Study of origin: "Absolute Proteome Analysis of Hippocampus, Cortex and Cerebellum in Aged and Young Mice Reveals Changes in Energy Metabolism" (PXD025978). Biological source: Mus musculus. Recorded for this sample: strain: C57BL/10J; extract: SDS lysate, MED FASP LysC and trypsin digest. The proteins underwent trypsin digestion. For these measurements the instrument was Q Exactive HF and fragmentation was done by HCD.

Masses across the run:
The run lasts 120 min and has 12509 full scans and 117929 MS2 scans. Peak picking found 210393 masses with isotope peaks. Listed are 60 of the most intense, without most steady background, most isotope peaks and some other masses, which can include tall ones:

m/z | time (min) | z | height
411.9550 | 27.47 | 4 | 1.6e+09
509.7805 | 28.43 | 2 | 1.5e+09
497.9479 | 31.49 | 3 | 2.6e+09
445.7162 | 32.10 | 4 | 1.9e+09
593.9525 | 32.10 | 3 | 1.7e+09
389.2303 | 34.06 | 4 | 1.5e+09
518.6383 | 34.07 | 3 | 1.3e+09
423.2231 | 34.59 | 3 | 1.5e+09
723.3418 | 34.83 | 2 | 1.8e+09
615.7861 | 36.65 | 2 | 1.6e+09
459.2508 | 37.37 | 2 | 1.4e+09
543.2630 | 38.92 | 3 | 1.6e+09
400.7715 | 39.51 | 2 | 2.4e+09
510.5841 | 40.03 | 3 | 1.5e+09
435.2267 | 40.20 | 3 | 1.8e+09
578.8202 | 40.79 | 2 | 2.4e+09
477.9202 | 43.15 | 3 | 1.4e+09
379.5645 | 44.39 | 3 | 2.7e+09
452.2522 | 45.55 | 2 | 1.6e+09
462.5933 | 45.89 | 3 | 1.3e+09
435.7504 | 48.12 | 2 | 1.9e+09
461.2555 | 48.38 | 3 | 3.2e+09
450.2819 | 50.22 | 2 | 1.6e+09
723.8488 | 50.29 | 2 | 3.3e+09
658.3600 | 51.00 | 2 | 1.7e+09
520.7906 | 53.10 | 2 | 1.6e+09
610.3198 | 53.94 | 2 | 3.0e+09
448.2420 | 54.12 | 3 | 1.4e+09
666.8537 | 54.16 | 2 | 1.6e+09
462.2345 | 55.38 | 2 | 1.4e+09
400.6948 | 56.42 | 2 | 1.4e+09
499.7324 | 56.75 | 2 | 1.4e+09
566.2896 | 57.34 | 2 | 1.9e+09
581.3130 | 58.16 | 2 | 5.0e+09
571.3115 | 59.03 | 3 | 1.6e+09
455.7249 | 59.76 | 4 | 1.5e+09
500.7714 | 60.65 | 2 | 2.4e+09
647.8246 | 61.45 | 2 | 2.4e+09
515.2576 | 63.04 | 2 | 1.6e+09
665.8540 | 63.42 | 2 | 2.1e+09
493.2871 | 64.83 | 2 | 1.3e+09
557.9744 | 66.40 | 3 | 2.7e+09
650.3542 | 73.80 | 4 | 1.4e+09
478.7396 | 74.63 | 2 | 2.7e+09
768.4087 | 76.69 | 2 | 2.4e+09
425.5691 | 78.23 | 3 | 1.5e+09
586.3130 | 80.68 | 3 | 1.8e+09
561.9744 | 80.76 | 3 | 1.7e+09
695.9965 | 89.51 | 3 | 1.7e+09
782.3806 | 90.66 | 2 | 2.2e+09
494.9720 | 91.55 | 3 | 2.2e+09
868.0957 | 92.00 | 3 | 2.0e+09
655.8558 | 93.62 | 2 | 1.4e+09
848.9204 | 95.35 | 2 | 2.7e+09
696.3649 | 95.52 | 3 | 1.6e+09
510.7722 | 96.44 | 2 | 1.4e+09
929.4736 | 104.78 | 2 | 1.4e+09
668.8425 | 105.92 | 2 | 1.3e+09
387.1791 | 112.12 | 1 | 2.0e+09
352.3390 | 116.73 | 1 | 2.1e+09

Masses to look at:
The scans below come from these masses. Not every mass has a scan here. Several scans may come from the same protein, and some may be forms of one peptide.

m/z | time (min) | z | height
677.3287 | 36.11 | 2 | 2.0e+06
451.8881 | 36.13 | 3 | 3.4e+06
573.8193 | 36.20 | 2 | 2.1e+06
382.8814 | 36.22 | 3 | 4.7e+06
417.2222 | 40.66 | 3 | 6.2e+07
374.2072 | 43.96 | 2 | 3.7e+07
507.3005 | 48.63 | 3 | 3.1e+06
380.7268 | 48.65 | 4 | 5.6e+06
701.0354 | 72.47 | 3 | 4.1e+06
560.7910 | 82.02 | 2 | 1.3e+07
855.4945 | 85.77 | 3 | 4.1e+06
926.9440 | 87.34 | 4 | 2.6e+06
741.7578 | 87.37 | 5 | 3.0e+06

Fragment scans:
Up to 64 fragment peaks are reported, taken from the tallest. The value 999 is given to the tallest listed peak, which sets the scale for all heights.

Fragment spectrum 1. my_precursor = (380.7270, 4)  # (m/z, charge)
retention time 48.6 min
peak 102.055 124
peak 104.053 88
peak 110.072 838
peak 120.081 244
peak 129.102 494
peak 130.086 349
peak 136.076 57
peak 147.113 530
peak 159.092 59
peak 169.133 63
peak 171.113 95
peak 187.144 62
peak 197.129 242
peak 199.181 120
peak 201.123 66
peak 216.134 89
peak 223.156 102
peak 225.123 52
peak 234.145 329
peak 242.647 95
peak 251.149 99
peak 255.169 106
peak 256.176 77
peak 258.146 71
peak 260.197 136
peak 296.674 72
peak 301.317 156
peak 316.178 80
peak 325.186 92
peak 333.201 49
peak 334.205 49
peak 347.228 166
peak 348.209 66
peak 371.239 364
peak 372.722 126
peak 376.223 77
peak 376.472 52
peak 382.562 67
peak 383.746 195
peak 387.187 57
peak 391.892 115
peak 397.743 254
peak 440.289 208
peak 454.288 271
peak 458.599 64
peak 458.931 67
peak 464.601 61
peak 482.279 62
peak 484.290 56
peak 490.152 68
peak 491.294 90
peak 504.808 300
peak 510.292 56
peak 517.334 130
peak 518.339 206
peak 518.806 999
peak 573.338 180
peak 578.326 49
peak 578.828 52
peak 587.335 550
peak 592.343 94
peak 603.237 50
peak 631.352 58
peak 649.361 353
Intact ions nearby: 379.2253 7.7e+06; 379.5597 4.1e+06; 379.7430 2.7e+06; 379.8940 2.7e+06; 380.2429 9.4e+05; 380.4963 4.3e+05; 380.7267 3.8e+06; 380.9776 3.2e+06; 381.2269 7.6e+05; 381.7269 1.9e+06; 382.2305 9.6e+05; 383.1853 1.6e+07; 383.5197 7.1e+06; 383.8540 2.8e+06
Ion assignments:
y(1) +K	147.113
y(2) +S	234.145
y(3) +I	347.228
y(4) +H	484.290
y(4) 2+	242.647
b(2) +RV	256.176
b(4) 2+ +PR	255.169
b(5) 2+ +W	348.209
b(6) 2+ +V	397.743
b(7) 2+ +L	454.288
b(8) 2+ +E	518.806
b(9) 2+ +H	587.335
b(9) 3+	391.892
b(11) 3+ +IS	458.599
y(1)-H2O	129.102
y(1)-NH3	130.086
y(2)-H2O	216.134
b(2)-NH3 2+	120.081
b(8)-NH3 2+	510.292
b(9)-H2O 2+	578.326
b(9)-NH3 2+	578.828
parent-H2O 4+	376.223
parent-NH3 4+	376.472
internal VP-CO	169.133
internal VP	197.129
internal IS	201.123
internal HI-CO	223.156
internal HI	251.149
immonium E	102.055
immonium H	110.072
immonium W	159.092
b(11) 3+ M+1	458.931
Best hit: RVPRWVLEHISK
Confidence in the match: 99%
Source protein: Nuclease EXOG, mitochondrial (Exog, Q8C163)

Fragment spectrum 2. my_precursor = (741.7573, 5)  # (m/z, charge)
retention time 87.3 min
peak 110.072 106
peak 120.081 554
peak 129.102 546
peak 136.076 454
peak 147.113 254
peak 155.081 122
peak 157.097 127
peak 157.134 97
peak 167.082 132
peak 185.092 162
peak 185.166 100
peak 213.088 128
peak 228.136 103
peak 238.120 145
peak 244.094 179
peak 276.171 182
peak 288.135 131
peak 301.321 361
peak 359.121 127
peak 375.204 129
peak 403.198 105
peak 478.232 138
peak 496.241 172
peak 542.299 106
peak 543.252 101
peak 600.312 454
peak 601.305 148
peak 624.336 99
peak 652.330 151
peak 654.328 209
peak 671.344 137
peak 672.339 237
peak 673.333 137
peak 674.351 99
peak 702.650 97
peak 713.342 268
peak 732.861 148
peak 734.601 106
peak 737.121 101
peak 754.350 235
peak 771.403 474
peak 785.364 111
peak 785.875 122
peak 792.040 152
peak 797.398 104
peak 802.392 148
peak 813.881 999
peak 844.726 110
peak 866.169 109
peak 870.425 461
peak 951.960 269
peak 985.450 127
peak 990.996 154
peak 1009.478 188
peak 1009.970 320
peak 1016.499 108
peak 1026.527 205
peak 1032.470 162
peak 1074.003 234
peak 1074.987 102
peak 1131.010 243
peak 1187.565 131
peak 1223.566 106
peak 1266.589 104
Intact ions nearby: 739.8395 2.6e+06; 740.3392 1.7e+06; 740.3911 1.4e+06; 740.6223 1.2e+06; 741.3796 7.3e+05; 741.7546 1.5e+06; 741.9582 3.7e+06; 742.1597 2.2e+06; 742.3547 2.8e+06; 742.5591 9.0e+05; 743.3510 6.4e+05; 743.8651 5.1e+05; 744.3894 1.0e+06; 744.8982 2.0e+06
Ion assignments:
y(1) +K	147.113
y(3) +NN	375.204
y(6) +PAG	600.312
y(7) +A	671.344
y(8) +M	802.392
y(13) 2+	713.342
y(15) 2+ +SG	785.364
y(16) 2+ +G	813.881
y(17) 2+ +I	870.425
y(18) 2+ +Y	951.960
y(19) 2+ +D	1009.478
y(20) 2+ +E	1074.003
y(21) 2+ +N	1131.010
y(21) 3+	754.350
y(22) 2+ +L	1187.565
y(22) 3+	792.040
y(24) 2+ +SA	1266.589
y(24) 3+	844.726
b(2) +FK	276.171
b(6)	672.339
b(7) +V	771.403
b(10) +PSA	1026.527
y(1)-H2O	129.102
y(14)-H2O 2+	732.861
b(6)-H2O	654.328
internal PS-CO	157.097
internal PS-H2O	167.082
internal PS	185.092
internal PD	213.088
internal LN	228.136
internal NE	244.094
internal NED	359.121
internal PSAF	403.198
internal PDPSV	496.241
immonium H	110.072
immonium F	120.081
immonium Y	136.076
Best hit: FKPDPSVPSAFSALNEDYIGSGWSRGHMAPAGNNK
Confidence in the match: 99%
Source protein: Nuclease EXOG, mitochondrial (Exog, Q8C163)

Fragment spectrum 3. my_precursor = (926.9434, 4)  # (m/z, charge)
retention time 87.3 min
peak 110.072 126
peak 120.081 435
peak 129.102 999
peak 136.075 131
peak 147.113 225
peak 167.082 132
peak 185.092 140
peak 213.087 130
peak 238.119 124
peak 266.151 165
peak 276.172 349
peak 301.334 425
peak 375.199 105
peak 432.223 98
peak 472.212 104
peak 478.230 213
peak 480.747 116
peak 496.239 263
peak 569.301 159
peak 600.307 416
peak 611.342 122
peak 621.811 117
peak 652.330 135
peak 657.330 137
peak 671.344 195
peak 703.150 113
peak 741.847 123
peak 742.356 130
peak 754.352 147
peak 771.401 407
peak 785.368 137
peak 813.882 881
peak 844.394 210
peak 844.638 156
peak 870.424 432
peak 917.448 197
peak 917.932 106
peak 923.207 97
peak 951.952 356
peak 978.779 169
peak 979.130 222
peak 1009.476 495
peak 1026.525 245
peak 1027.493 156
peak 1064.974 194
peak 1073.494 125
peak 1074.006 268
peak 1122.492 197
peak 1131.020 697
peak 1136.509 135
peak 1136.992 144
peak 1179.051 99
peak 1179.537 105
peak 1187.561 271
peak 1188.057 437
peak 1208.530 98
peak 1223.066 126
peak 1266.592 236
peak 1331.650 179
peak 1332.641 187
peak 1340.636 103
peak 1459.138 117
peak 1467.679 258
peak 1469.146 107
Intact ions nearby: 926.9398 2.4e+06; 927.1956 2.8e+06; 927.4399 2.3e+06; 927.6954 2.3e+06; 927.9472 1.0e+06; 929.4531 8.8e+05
The same neutral mass as scan 2, at another charge and at about the same time. Shared peaks include that scan's y(17) 2+, y(18) 2+, y(19) 2+, y(20) 2+, y(21) 2+, y(21) 3+, y(22) 2+ and y(24) 2+.
Ion assignments:
y(1) +K	147.113
y(3) +NN	375.199
y(4) +G	432.223
y(6) +PA	600.307
y(7) +A	671.344
y(14) 2+	741.847
y(15) 2+ +S	785.368
y(16) 2+ +G	813.882
y(17) 2+ +I	870.424
y(18) 2+ +Y	951.952
y(19) 2+ +D	1009.476
y(20) 2+ +E	1074.006
y(21) 2+ +N	1131.020
y(21) 3+	754.352
y(22) 2+ +L	1187.561
y(23) 2+ +A	1223.066
y(24) 2+ +S	1266.592
y(28) 2+	1467.679
y(28) 3+	978.779
b(2) +FK	276.172
b(7)	771.401
b(10) +PSA	1026.525
b(13) +FSA	1331.650
y(1)-H2O	129.102
y(20)-H2O 2+	1064.974
y(21)-NH3 2+	1122.492
y(22)-NH3 2+	1179.051
b(12)-H2O 2+	621.811
b(13)-H2O 2+	657.330
internal PS-H2O	167.082
internal PS	185.092
internal PD	213.087
internal PDPSV	496.239
immonium H	110.072
immonium F	120.081
immonium Y	136.075
y(14) 2+ M+1	742.356
y(22) 2+ M+1	1188.057
b(13) M+1	1332.641
Best hit: FKPDPSVPSAFSALNEDYIGSGWSRGHMAPAGNNK
Confidence in the match: 99%
Source protein: Nuclease EXOG, mitochondrial (Exog, Q8C163)

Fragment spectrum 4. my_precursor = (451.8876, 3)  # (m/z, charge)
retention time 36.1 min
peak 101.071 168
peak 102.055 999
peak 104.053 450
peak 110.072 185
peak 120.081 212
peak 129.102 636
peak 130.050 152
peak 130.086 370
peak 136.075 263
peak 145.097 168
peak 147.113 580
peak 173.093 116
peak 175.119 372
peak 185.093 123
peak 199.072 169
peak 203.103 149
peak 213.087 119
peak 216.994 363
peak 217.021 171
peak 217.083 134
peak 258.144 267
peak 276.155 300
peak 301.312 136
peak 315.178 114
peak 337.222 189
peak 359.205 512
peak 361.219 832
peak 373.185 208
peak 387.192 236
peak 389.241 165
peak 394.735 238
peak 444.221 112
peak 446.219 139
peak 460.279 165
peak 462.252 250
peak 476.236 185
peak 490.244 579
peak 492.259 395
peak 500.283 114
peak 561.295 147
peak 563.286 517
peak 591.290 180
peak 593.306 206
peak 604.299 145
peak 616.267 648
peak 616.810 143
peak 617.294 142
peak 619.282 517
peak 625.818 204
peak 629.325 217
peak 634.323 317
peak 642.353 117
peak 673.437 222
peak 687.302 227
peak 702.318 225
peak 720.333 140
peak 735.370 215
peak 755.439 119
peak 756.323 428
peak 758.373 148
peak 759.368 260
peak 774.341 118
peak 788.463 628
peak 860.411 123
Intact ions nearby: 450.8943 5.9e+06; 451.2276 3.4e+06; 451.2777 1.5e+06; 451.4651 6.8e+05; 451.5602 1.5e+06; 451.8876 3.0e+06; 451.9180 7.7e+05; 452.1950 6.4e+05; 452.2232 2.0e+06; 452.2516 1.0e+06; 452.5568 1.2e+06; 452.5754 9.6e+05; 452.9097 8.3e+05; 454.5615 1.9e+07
Ion assignments:
y(1) +K	147.113
y(2) +E	276.155
y(3) +L	389.241
y(4) +A	460.279
y(5) +C	563.286
y(6) +A	634.323
y(7) +T	735.370
b(3) +RTT	359.205
b(4) +M	490.244
b(5) +E	619.282
b(6) +T	720.333
y(1)-H2O	129.102
y(1)-NH3	130.086
y(2)-H2O	258.144
y(6)-NH3	617.294
b(6)-H2O	702.318
b(7)-NH3	774.341
a(4)	462.252
a(5)	591.290
immonium E	102.055
immonium M	104.053
Best hit: RTTMETACALEK
Confidence in the match: 99%
Source protein: F-box only protein 22 (Fbxo22, Q78JE5)

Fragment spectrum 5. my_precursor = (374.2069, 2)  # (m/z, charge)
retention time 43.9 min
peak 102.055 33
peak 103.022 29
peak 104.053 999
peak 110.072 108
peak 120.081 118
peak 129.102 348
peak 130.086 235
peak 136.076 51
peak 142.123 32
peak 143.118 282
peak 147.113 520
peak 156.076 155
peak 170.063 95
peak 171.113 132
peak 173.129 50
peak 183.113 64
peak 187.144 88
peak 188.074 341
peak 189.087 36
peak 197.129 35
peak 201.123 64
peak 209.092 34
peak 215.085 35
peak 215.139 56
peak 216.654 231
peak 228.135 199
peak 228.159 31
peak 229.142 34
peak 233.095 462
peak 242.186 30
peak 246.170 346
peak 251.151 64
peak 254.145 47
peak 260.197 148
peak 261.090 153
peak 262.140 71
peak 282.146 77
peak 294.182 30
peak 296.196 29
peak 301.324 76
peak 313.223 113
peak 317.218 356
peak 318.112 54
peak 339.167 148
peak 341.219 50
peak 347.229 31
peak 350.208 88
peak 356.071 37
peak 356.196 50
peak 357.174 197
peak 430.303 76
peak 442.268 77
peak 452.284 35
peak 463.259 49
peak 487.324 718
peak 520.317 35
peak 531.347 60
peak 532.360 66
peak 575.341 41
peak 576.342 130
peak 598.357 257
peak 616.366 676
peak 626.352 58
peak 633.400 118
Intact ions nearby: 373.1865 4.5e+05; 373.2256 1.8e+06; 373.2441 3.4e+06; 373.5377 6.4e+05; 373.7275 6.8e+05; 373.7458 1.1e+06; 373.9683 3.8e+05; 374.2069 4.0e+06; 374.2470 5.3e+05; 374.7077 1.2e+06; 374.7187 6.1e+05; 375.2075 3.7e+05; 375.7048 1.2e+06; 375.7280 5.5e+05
Ion assignments:
y(1) +K	147.113
y(2) +L	260.197
y(3) +G	317.218
y(4) +I	430.303
y(5) +G	487.324
y(6) +E	616.366
b(2) +ME	261.090
b(3) +G	318.112
y(1)-H2O	129.102
y(1)-NH3	130.086
y(2)-H2O	242.186
y(6)-H2O	598.357
a(2)	233.095
internal GI-CO	143.118
internal GI	171.113
internal GIG	228.135
internal GIGL	341.219
internal EGIG	357.174
immonium E	102.055
immonium M	104.053
Best hit: MEGIGLK
Confidence in the match: 99%
Source protein: PRA1 family protein 3 (Arl6ip5, Q8R5J9)

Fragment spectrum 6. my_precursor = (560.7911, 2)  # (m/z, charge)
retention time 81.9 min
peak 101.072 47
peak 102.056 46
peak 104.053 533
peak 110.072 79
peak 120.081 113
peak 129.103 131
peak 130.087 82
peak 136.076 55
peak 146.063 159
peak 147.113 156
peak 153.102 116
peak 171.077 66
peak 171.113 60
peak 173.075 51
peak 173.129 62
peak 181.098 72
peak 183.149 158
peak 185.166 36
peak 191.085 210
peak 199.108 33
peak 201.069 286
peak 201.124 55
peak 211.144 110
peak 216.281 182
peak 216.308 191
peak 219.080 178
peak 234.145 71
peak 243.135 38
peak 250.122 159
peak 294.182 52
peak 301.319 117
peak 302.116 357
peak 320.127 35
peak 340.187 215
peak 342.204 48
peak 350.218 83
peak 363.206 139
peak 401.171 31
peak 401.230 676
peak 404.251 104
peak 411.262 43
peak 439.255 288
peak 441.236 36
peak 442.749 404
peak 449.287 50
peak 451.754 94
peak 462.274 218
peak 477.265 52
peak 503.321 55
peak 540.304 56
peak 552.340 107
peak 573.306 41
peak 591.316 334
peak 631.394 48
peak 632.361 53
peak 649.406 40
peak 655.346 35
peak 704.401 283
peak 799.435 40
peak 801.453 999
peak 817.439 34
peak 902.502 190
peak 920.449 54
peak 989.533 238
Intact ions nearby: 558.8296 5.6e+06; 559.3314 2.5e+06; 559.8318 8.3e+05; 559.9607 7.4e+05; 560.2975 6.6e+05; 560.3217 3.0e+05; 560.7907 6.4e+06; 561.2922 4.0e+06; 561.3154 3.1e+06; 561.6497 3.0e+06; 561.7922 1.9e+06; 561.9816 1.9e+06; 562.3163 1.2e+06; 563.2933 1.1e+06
Ion assignments:
y(1) +K	147.113
y(2) +C	250.122
y(3) +L	363.206
y(4) +V	462.274
y(5) +E	591.316
y(6) +I	704.401
y(7) +P	801.453
y(7) 2+	401.230
y(8) +T	902.502
y(8) 2+	451.754
y(9) +S	989.533
b(2) +MS	219.080
b(3) +T	320.127
y(1)-H2O	129.103
y(1)-NH3	130.087
y(5)-H2O	573.306
y(8)-H2O 2+	442.749
b(2)-H2O	201.069
b(3)-H2O	302.116
a(2)	191.085
internal TP-CO	171.113
internal TP-H2O	181.098
internal PI-CO	183.149
internal TP	199.108
internal PI	211.144
internal IE	243.135
internal PIE	340.187
internal IEV	342.204
internal PIEV	439.255
internal TPIE	441.236
internal PIEVL	552.340
internal PIEVLC	655.346
immonium E	102.056
immonium M	104.053
Best hit: MSTPIEVLCK
Confidence in the match: 99%
Source protein: Casein kinase I isoform epsilon (Csnk1e, Q9JMK2) (or a close relative)
Probable second peptide in the scan: LVHVLSLCGQEVGLSK, 3+, precursor 561.32. Ions: y(2) 234.145, b(3) 350.218, y(4) 404.251, b(4) 449.287, y(5) 503.321, y(6) 632.361, b(6) 649.406, y(8) 817.439, y(9) 920.449

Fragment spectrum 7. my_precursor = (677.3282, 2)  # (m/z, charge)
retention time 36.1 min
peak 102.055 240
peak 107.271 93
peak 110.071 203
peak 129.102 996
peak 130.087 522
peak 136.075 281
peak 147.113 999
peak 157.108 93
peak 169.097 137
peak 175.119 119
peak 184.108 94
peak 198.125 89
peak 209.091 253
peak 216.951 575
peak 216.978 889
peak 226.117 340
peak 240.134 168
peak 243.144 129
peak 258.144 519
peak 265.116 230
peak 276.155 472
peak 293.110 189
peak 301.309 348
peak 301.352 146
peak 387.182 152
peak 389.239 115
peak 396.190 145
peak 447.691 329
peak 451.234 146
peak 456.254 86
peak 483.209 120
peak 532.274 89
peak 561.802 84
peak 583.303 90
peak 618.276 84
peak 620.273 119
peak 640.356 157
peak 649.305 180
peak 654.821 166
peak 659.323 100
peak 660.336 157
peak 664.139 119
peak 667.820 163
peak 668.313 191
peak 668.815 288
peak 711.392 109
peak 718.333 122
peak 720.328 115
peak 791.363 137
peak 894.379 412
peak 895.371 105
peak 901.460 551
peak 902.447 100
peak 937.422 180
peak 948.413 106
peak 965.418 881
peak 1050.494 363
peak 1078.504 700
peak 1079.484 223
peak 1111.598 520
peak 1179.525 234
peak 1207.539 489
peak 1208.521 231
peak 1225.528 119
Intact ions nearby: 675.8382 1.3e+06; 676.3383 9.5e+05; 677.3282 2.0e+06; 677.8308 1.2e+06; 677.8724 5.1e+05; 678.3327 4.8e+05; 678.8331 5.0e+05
The same neutral mass as scan 4, at another charge and at about the same time. Shared peaks include that scan's b(6), y(1), y(2) and y(3).
Ion assignments:
y(1) +K	147.113
y(2) +E	276.155
y(3) +L	389.239
b(6)	720.328
b(7) +A	791.363
b(7) 2+	396.190
b(8) +C	894.379
b(8) 2+	447.691
b(9) +A	965.418
b(9) 2+	483.209
b(10) +L	1078.504
b(11) +E	1207.539
y(1)-H2O	129.102
y(1)-NH3	130.087
y(2)-H2O	258.144
y(7)-NH3	718.333
y(10)-NH3	1079.484
y(11)-H2O	1179.525
b(7)-H2O 2+	387.182
a(9)	937.422
parent-H2O 2+	668.313
parent-NH3 2+	668.815
immonium E	102.055
Best hit: RTTMETACALEK
Confidence in the match: 99%
Source protein: F-box only protein 22 (Fbxo22, Q78JE5)

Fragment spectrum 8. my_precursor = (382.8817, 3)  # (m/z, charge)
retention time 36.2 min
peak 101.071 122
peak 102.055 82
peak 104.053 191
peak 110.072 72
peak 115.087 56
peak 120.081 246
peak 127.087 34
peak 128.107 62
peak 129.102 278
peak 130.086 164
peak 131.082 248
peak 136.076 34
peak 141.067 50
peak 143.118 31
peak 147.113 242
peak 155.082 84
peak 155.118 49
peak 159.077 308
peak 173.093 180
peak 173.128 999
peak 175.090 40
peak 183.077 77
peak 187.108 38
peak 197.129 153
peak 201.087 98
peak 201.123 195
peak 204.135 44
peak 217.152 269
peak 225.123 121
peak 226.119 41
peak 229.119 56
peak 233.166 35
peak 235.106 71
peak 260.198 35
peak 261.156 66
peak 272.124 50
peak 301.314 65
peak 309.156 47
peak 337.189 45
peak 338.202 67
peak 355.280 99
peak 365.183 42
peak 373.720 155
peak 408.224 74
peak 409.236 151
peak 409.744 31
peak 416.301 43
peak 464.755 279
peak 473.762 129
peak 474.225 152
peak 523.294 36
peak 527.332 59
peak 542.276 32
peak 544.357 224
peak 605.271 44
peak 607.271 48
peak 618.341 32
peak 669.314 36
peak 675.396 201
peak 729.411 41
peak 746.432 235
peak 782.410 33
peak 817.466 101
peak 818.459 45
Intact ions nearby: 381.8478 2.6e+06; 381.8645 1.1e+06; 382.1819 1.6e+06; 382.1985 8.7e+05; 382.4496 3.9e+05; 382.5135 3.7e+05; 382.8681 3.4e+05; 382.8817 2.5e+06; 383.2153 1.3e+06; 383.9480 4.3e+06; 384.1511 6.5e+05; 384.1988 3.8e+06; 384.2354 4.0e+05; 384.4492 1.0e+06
Ion assignments:
y(1) +K	147.113
y(2) +L	260.198
y(3) +R	416.301
y(4) +Q	544.357
y(5) +M	675.396
y(5) 2+	338.202
y(6) +A	746.432
y(6) 2+	373.720
y(7) +A	817.466
y(7) 2+	409.236
y(8) 2+ +E	473.762
y(9) 2+ +V	523.294
b(2) +TV	201.123
y(1)-H2O	129.102
y(1)-NH3	130.086
y(4)-NH3	527.332
y(6)-NH3	729.411
y(8)-H2O 2+	464.755
a(2)	173.128
internal EA-CO	173.093
internal EA-H2O	183.077
internal EA	201.087
internal VE	229.119
internal EAA	272.124
immonium Q	101.071
immonium E	102.055
immonium M	104.053
Best hit: TVEAAMQRLK
Confidence in the match: 99%
Source protein: F-box only protein 22 (Fbxo22, Q78JE5)

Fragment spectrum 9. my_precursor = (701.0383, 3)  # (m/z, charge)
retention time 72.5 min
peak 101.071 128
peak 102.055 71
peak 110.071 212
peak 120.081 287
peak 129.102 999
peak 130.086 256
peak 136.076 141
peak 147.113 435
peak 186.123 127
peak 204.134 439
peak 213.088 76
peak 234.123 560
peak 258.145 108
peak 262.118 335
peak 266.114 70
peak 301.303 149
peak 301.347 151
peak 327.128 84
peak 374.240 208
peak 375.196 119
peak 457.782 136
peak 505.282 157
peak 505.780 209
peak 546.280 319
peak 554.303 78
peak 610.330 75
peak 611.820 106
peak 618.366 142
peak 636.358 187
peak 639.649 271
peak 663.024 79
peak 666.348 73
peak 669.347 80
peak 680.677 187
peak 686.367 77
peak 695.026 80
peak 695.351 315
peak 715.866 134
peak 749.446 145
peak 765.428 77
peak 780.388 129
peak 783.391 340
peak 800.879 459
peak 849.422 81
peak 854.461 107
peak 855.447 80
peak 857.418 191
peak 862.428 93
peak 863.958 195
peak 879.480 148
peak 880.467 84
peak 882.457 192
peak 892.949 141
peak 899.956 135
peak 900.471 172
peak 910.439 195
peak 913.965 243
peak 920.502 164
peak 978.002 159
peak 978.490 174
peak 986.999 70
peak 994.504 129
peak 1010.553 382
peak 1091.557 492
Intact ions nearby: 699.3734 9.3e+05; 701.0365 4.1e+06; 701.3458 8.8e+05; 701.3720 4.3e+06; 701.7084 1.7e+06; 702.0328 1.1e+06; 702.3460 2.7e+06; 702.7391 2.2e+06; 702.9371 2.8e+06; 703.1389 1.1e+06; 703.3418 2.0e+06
Ion assignments:
y(1) +K	147.113
y(2) +G	204.134
y(4) +GL	374.240
y(5) +M	505.282
y(6) +L	618.366
y(7) +F	765.428
y(8) +N	879.480
y(9) +D	994.504
y(10) +P	1091.557
y(10) 2+	546.280
y(11) 2+ +K	610.330
y(15) 2+	863.958
y(16) 2+ +I	920.502
y(17) 3+ +F	663.024
b(2) +NF	262.118
b(6)	783.391
b(7) +V	882.457
b(8) +K	1010.553
b(8) 2+	505.780
b(9) 2+ +P	554.303
b(10) 2+ +D	611.820
b(15) 2+	892.949
b(17) 2+ +LG	978.002
y(1)-H2O	129.102
y(1)-NH3	130.086
y(2)-H2O	186.123
a(2)	234.123
a(7)	854.461
internal PD	213.088
internal PDN	327.128
immonium H	110.071
immonium F	120.081
Best hit: NFIHRDVKPDNFLMGLGK
Confidence in the match: 99%
Source protein: Casein kinase I isoform epsilon (Csnk1e, Q9JMK2) (or a close relative)

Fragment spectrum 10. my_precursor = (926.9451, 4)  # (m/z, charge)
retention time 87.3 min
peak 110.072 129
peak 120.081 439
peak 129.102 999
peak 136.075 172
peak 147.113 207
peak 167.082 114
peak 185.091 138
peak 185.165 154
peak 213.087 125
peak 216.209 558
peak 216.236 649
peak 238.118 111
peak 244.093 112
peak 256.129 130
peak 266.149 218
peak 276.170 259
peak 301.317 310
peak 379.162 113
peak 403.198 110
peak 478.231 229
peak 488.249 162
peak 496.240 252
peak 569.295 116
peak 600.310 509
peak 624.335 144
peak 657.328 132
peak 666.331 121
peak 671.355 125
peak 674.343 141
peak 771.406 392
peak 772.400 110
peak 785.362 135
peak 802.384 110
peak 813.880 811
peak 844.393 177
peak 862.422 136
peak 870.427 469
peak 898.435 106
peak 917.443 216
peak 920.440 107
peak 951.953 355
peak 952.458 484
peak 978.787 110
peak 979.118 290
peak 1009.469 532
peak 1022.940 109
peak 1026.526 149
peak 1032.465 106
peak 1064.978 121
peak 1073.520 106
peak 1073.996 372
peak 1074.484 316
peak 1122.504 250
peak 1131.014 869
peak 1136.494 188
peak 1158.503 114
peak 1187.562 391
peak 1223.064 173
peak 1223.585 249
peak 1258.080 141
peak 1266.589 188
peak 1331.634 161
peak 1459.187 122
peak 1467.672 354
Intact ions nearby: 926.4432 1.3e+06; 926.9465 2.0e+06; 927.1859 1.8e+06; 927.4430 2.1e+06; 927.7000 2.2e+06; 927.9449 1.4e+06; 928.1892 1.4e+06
The same neutral mass as scan 2, in a different charge state and at about the same time. Shared peaks include scan 2's y(16) 2+, y(17) 2+, y(18) 2+, y(19) 2+, y(20) 2+, y(21) 2+, y(22) 2+ and y(24) 2+.
Ion assignments:
y(1) +K	147.113
y(6)	600.310
y(7) +A	671.355
y(8) +M	802.384
y(15) 2+	785.362
y(16) 2+ +G	813.880
y(17) 2+ +I	870.427
y(18) 2+ +Y	951.953
y(19) 2+ +D	1009.469
y(20) 2+ +E	1073.996
y(21) 2+ +N	1131.014
y(22) 2+ +L	1187.562
y(23) 2+ +A	1223.064
y(24) 2+ +S	1266.589
y(26) 3+ +AF	917.443
y(28) 2+ +PS	1467.672
y(28) 3+	978.787
b(2) +FK	276.170
b(4) +PD	488.249
b(7) +PSV	771.406
b(10) +PSA	1026.526
b(13) 2+ +FSA	666.331
y(1)-H2O	129.102
y(20)-H2O 2+	1064.978
y(21)-NH3 2+	1122.504
y(24)-NH3 2+	1258.080
y(25)-NH3 2+	1331.634
y(28)-NH3 2+	1459.187
b(13)-H2O 2+	657.328
internal PS-H2O	167.082
internal PS	185.091
internal PD	213.087
internal PSA-H2O	238.118
internal NE	244.093
internal PSA	256.129
internal PSAF	403.198
internal PDPSV	496.240
immonium H	110.072
immonium F	120.081
immonium Y	136.075
y(18) 2+ M+1	952.458
y(28) 3+ M+1	979.118
Best hit: FKPDPSVPSAFSALNEDYIGSGWSRGHMAPAGNNK
Confidence in the match: 99%
Source protein: Nuclease EXOG, mitochondrial (Exog, Q8C163)

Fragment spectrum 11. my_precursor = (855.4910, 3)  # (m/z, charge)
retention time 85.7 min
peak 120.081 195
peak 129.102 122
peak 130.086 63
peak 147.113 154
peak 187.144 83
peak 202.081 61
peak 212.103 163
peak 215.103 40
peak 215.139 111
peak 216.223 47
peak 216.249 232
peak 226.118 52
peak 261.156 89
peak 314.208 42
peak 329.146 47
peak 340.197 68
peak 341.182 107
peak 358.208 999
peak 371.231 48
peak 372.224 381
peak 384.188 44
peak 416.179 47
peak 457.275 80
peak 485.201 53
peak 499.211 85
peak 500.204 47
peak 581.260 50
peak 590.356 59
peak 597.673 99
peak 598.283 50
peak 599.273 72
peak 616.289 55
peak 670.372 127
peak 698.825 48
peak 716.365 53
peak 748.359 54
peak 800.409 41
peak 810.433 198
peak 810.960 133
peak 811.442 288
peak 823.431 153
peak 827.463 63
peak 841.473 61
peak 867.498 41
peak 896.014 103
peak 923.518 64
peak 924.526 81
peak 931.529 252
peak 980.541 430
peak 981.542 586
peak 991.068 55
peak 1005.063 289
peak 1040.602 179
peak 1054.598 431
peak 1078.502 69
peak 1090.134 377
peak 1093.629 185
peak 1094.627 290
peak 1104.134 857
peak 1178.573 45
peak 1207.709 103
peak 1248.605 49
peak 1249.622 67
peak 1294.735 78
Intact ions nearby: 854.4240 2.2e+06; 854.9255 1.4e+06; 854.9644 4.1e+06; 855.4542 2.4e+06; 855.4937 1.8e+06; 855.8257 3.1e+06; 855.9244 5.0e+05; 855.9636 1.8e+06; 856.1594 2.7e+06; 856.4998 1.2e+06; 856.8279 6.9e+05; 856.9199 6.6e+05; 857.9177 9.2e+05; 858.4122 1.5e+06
Ion assignments:
y(1) +K	147.113
y(2) +N	261.156
y(3) +P	358.208
y(4) +V	457.275
b(12) 2+	670.372
b(15) 2+ +PLA	810.960
b(16) 2+ +L	867.498
b(17) 2+ +G	896.014
b(18) 2+ +A	931.529
b(19) 2+ +F	1005.063
b(20) 2+ +V	1054.598
b(21) 2+ +V	1104.134
y(1)-H2O	129.102
y(1)-NH3	130.086
y(3)-H2O	340.197
y(3)-NH3	341.182
internal PN	212.103
immonium F	120.081
Best hit: VILARRSPESTEPLALGAFVVPNK
Confidence in the match: 90%
Source protein: Nuclease EXOG, mitochondrial (Exog, Q8C163)

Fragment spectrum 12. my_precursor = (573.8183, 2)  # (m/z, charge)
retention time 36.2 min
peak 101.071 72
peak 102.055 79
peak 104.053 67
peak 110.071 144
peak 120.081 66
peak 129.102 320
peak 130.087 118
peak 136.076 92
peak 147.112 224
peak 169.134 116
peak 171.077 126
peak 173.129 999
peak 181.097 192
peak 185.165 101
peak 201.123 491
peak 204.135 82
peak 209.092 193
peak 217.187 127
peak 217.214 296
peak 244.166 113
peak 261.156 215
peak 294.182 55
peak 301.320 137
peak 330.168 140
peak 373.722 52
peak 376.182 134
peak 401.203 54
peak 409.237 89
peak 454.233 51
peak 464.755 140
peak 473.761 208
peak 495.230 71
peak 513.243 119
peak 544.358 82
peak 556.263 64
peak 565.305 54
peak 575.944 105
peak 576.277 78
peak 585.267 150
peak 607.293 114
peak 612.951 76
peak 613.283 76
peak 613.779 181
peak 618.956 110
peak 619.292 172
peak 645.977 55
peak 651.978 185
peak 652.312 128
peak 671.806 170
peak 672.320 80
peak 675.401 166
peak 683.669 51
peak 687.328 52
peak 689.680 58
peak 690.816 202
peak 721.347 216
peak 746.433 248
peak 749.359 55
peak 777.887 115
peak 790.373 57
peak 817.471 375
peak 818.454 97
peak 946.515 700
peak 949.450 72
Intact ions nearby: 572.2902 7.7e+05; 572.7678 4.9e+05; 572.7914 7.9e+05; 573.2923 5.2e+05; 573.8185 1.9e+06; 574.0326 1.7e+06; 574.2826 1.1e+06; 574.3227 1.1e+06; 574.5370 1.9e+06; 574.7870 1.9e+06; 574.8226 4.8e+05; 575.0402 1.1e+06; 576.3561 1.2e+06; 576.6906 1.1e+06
The same neutral mass as scan 8, at another charge and at about the same time. Recurring here: scan 8's y(1), y(4), y(5), y(6), y(6) 2+, y(7), y(7) 2+ and y(8) 2+.
Ion assignments:
y(1) +K	147.112
y(4) +QRL	544.358
y(5) +M	675.401
y(6) +A	746.433
y(6) 2+	373.722
y(7) +A	817.471
y(7) 2+	409.237
y(8) +E	946.515
y(8) 2+	473.761
b(2) +TV	201.123
b(3) +E	330.168
b(4) +A	401.203
y(1)-H2O	129.102
y(1)-NH3	130.087
y(8)-H2O 2+	464.755
b(5)-H2O	454.233
b(6)-H2O	585.267
a(2)	173.129
parent-NH3 2+	565.305
immonium Q	101.071
immonium E	102.055
immonium M	104.053
Best hit: TVEAAMQRLK
Confidence in the match: 99%
Source protein: F-box only protein 22 (Fbxo22, Q78JE5)

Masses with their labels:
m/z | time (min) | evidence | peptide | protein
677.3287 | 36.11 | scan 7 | RTTMETACALEK | Fbxo22
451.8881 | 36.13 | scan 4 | RTTMETACALEK | Fbxo22
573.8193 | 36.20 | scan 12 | TVEAAMQRLK | Fbxo22
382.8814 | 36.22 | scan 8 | TVEAAMQRLK | Fbxo22
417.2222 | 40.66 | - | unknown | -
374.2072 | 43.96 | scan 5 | MEGIGLK | Arl6ip5
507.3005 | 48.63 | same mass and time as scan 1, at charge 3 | RVPRWVLEHISK | Exog
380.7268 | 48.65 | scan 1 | RVPRWVLEHISK | Exog
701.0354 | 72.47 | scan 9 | NFIHRDVKPDNFLMGLGK | Csnk1e (or a close relative)
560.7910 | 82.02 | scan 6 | MSTPIEVLCK | Csnk1e (or a close relative)
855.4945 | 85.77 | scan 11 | VILARRSPESTEPLALGAFVVPNK | Exog
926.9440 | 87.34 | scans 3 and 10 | FKPDPSVPSAFSALNEDYIGSGWSRGHMAPAGNNK | Exog
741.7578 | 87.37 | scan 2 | FKPDPSVPSAFSALNEDYIGSGWSRGHMAPAGNNK | Exog

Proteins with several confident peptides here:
- Scans 1, 2, 3, 10 and 11: 3 peptides of Nuclease EXOG, mitochondrial (Exog, Q8C163). These scans cover residues 89-100, 114-148 and 231-254 of its 368 residues.
- Scans 4, 7, 8 and 12: 2 peptides of F-box only protein 22 (Fbxo22, Q78JE5). These scans cover residues 125-136 and 300-309 of its 402 residues.
- Scans 6 and 9: 2 peptides of Casein kinase I isoform epsilon (Csnk1e, Q9JMK2). These scans cover residues 123-140 and 233-242 of its 416 residues. Each could also come from a close relative.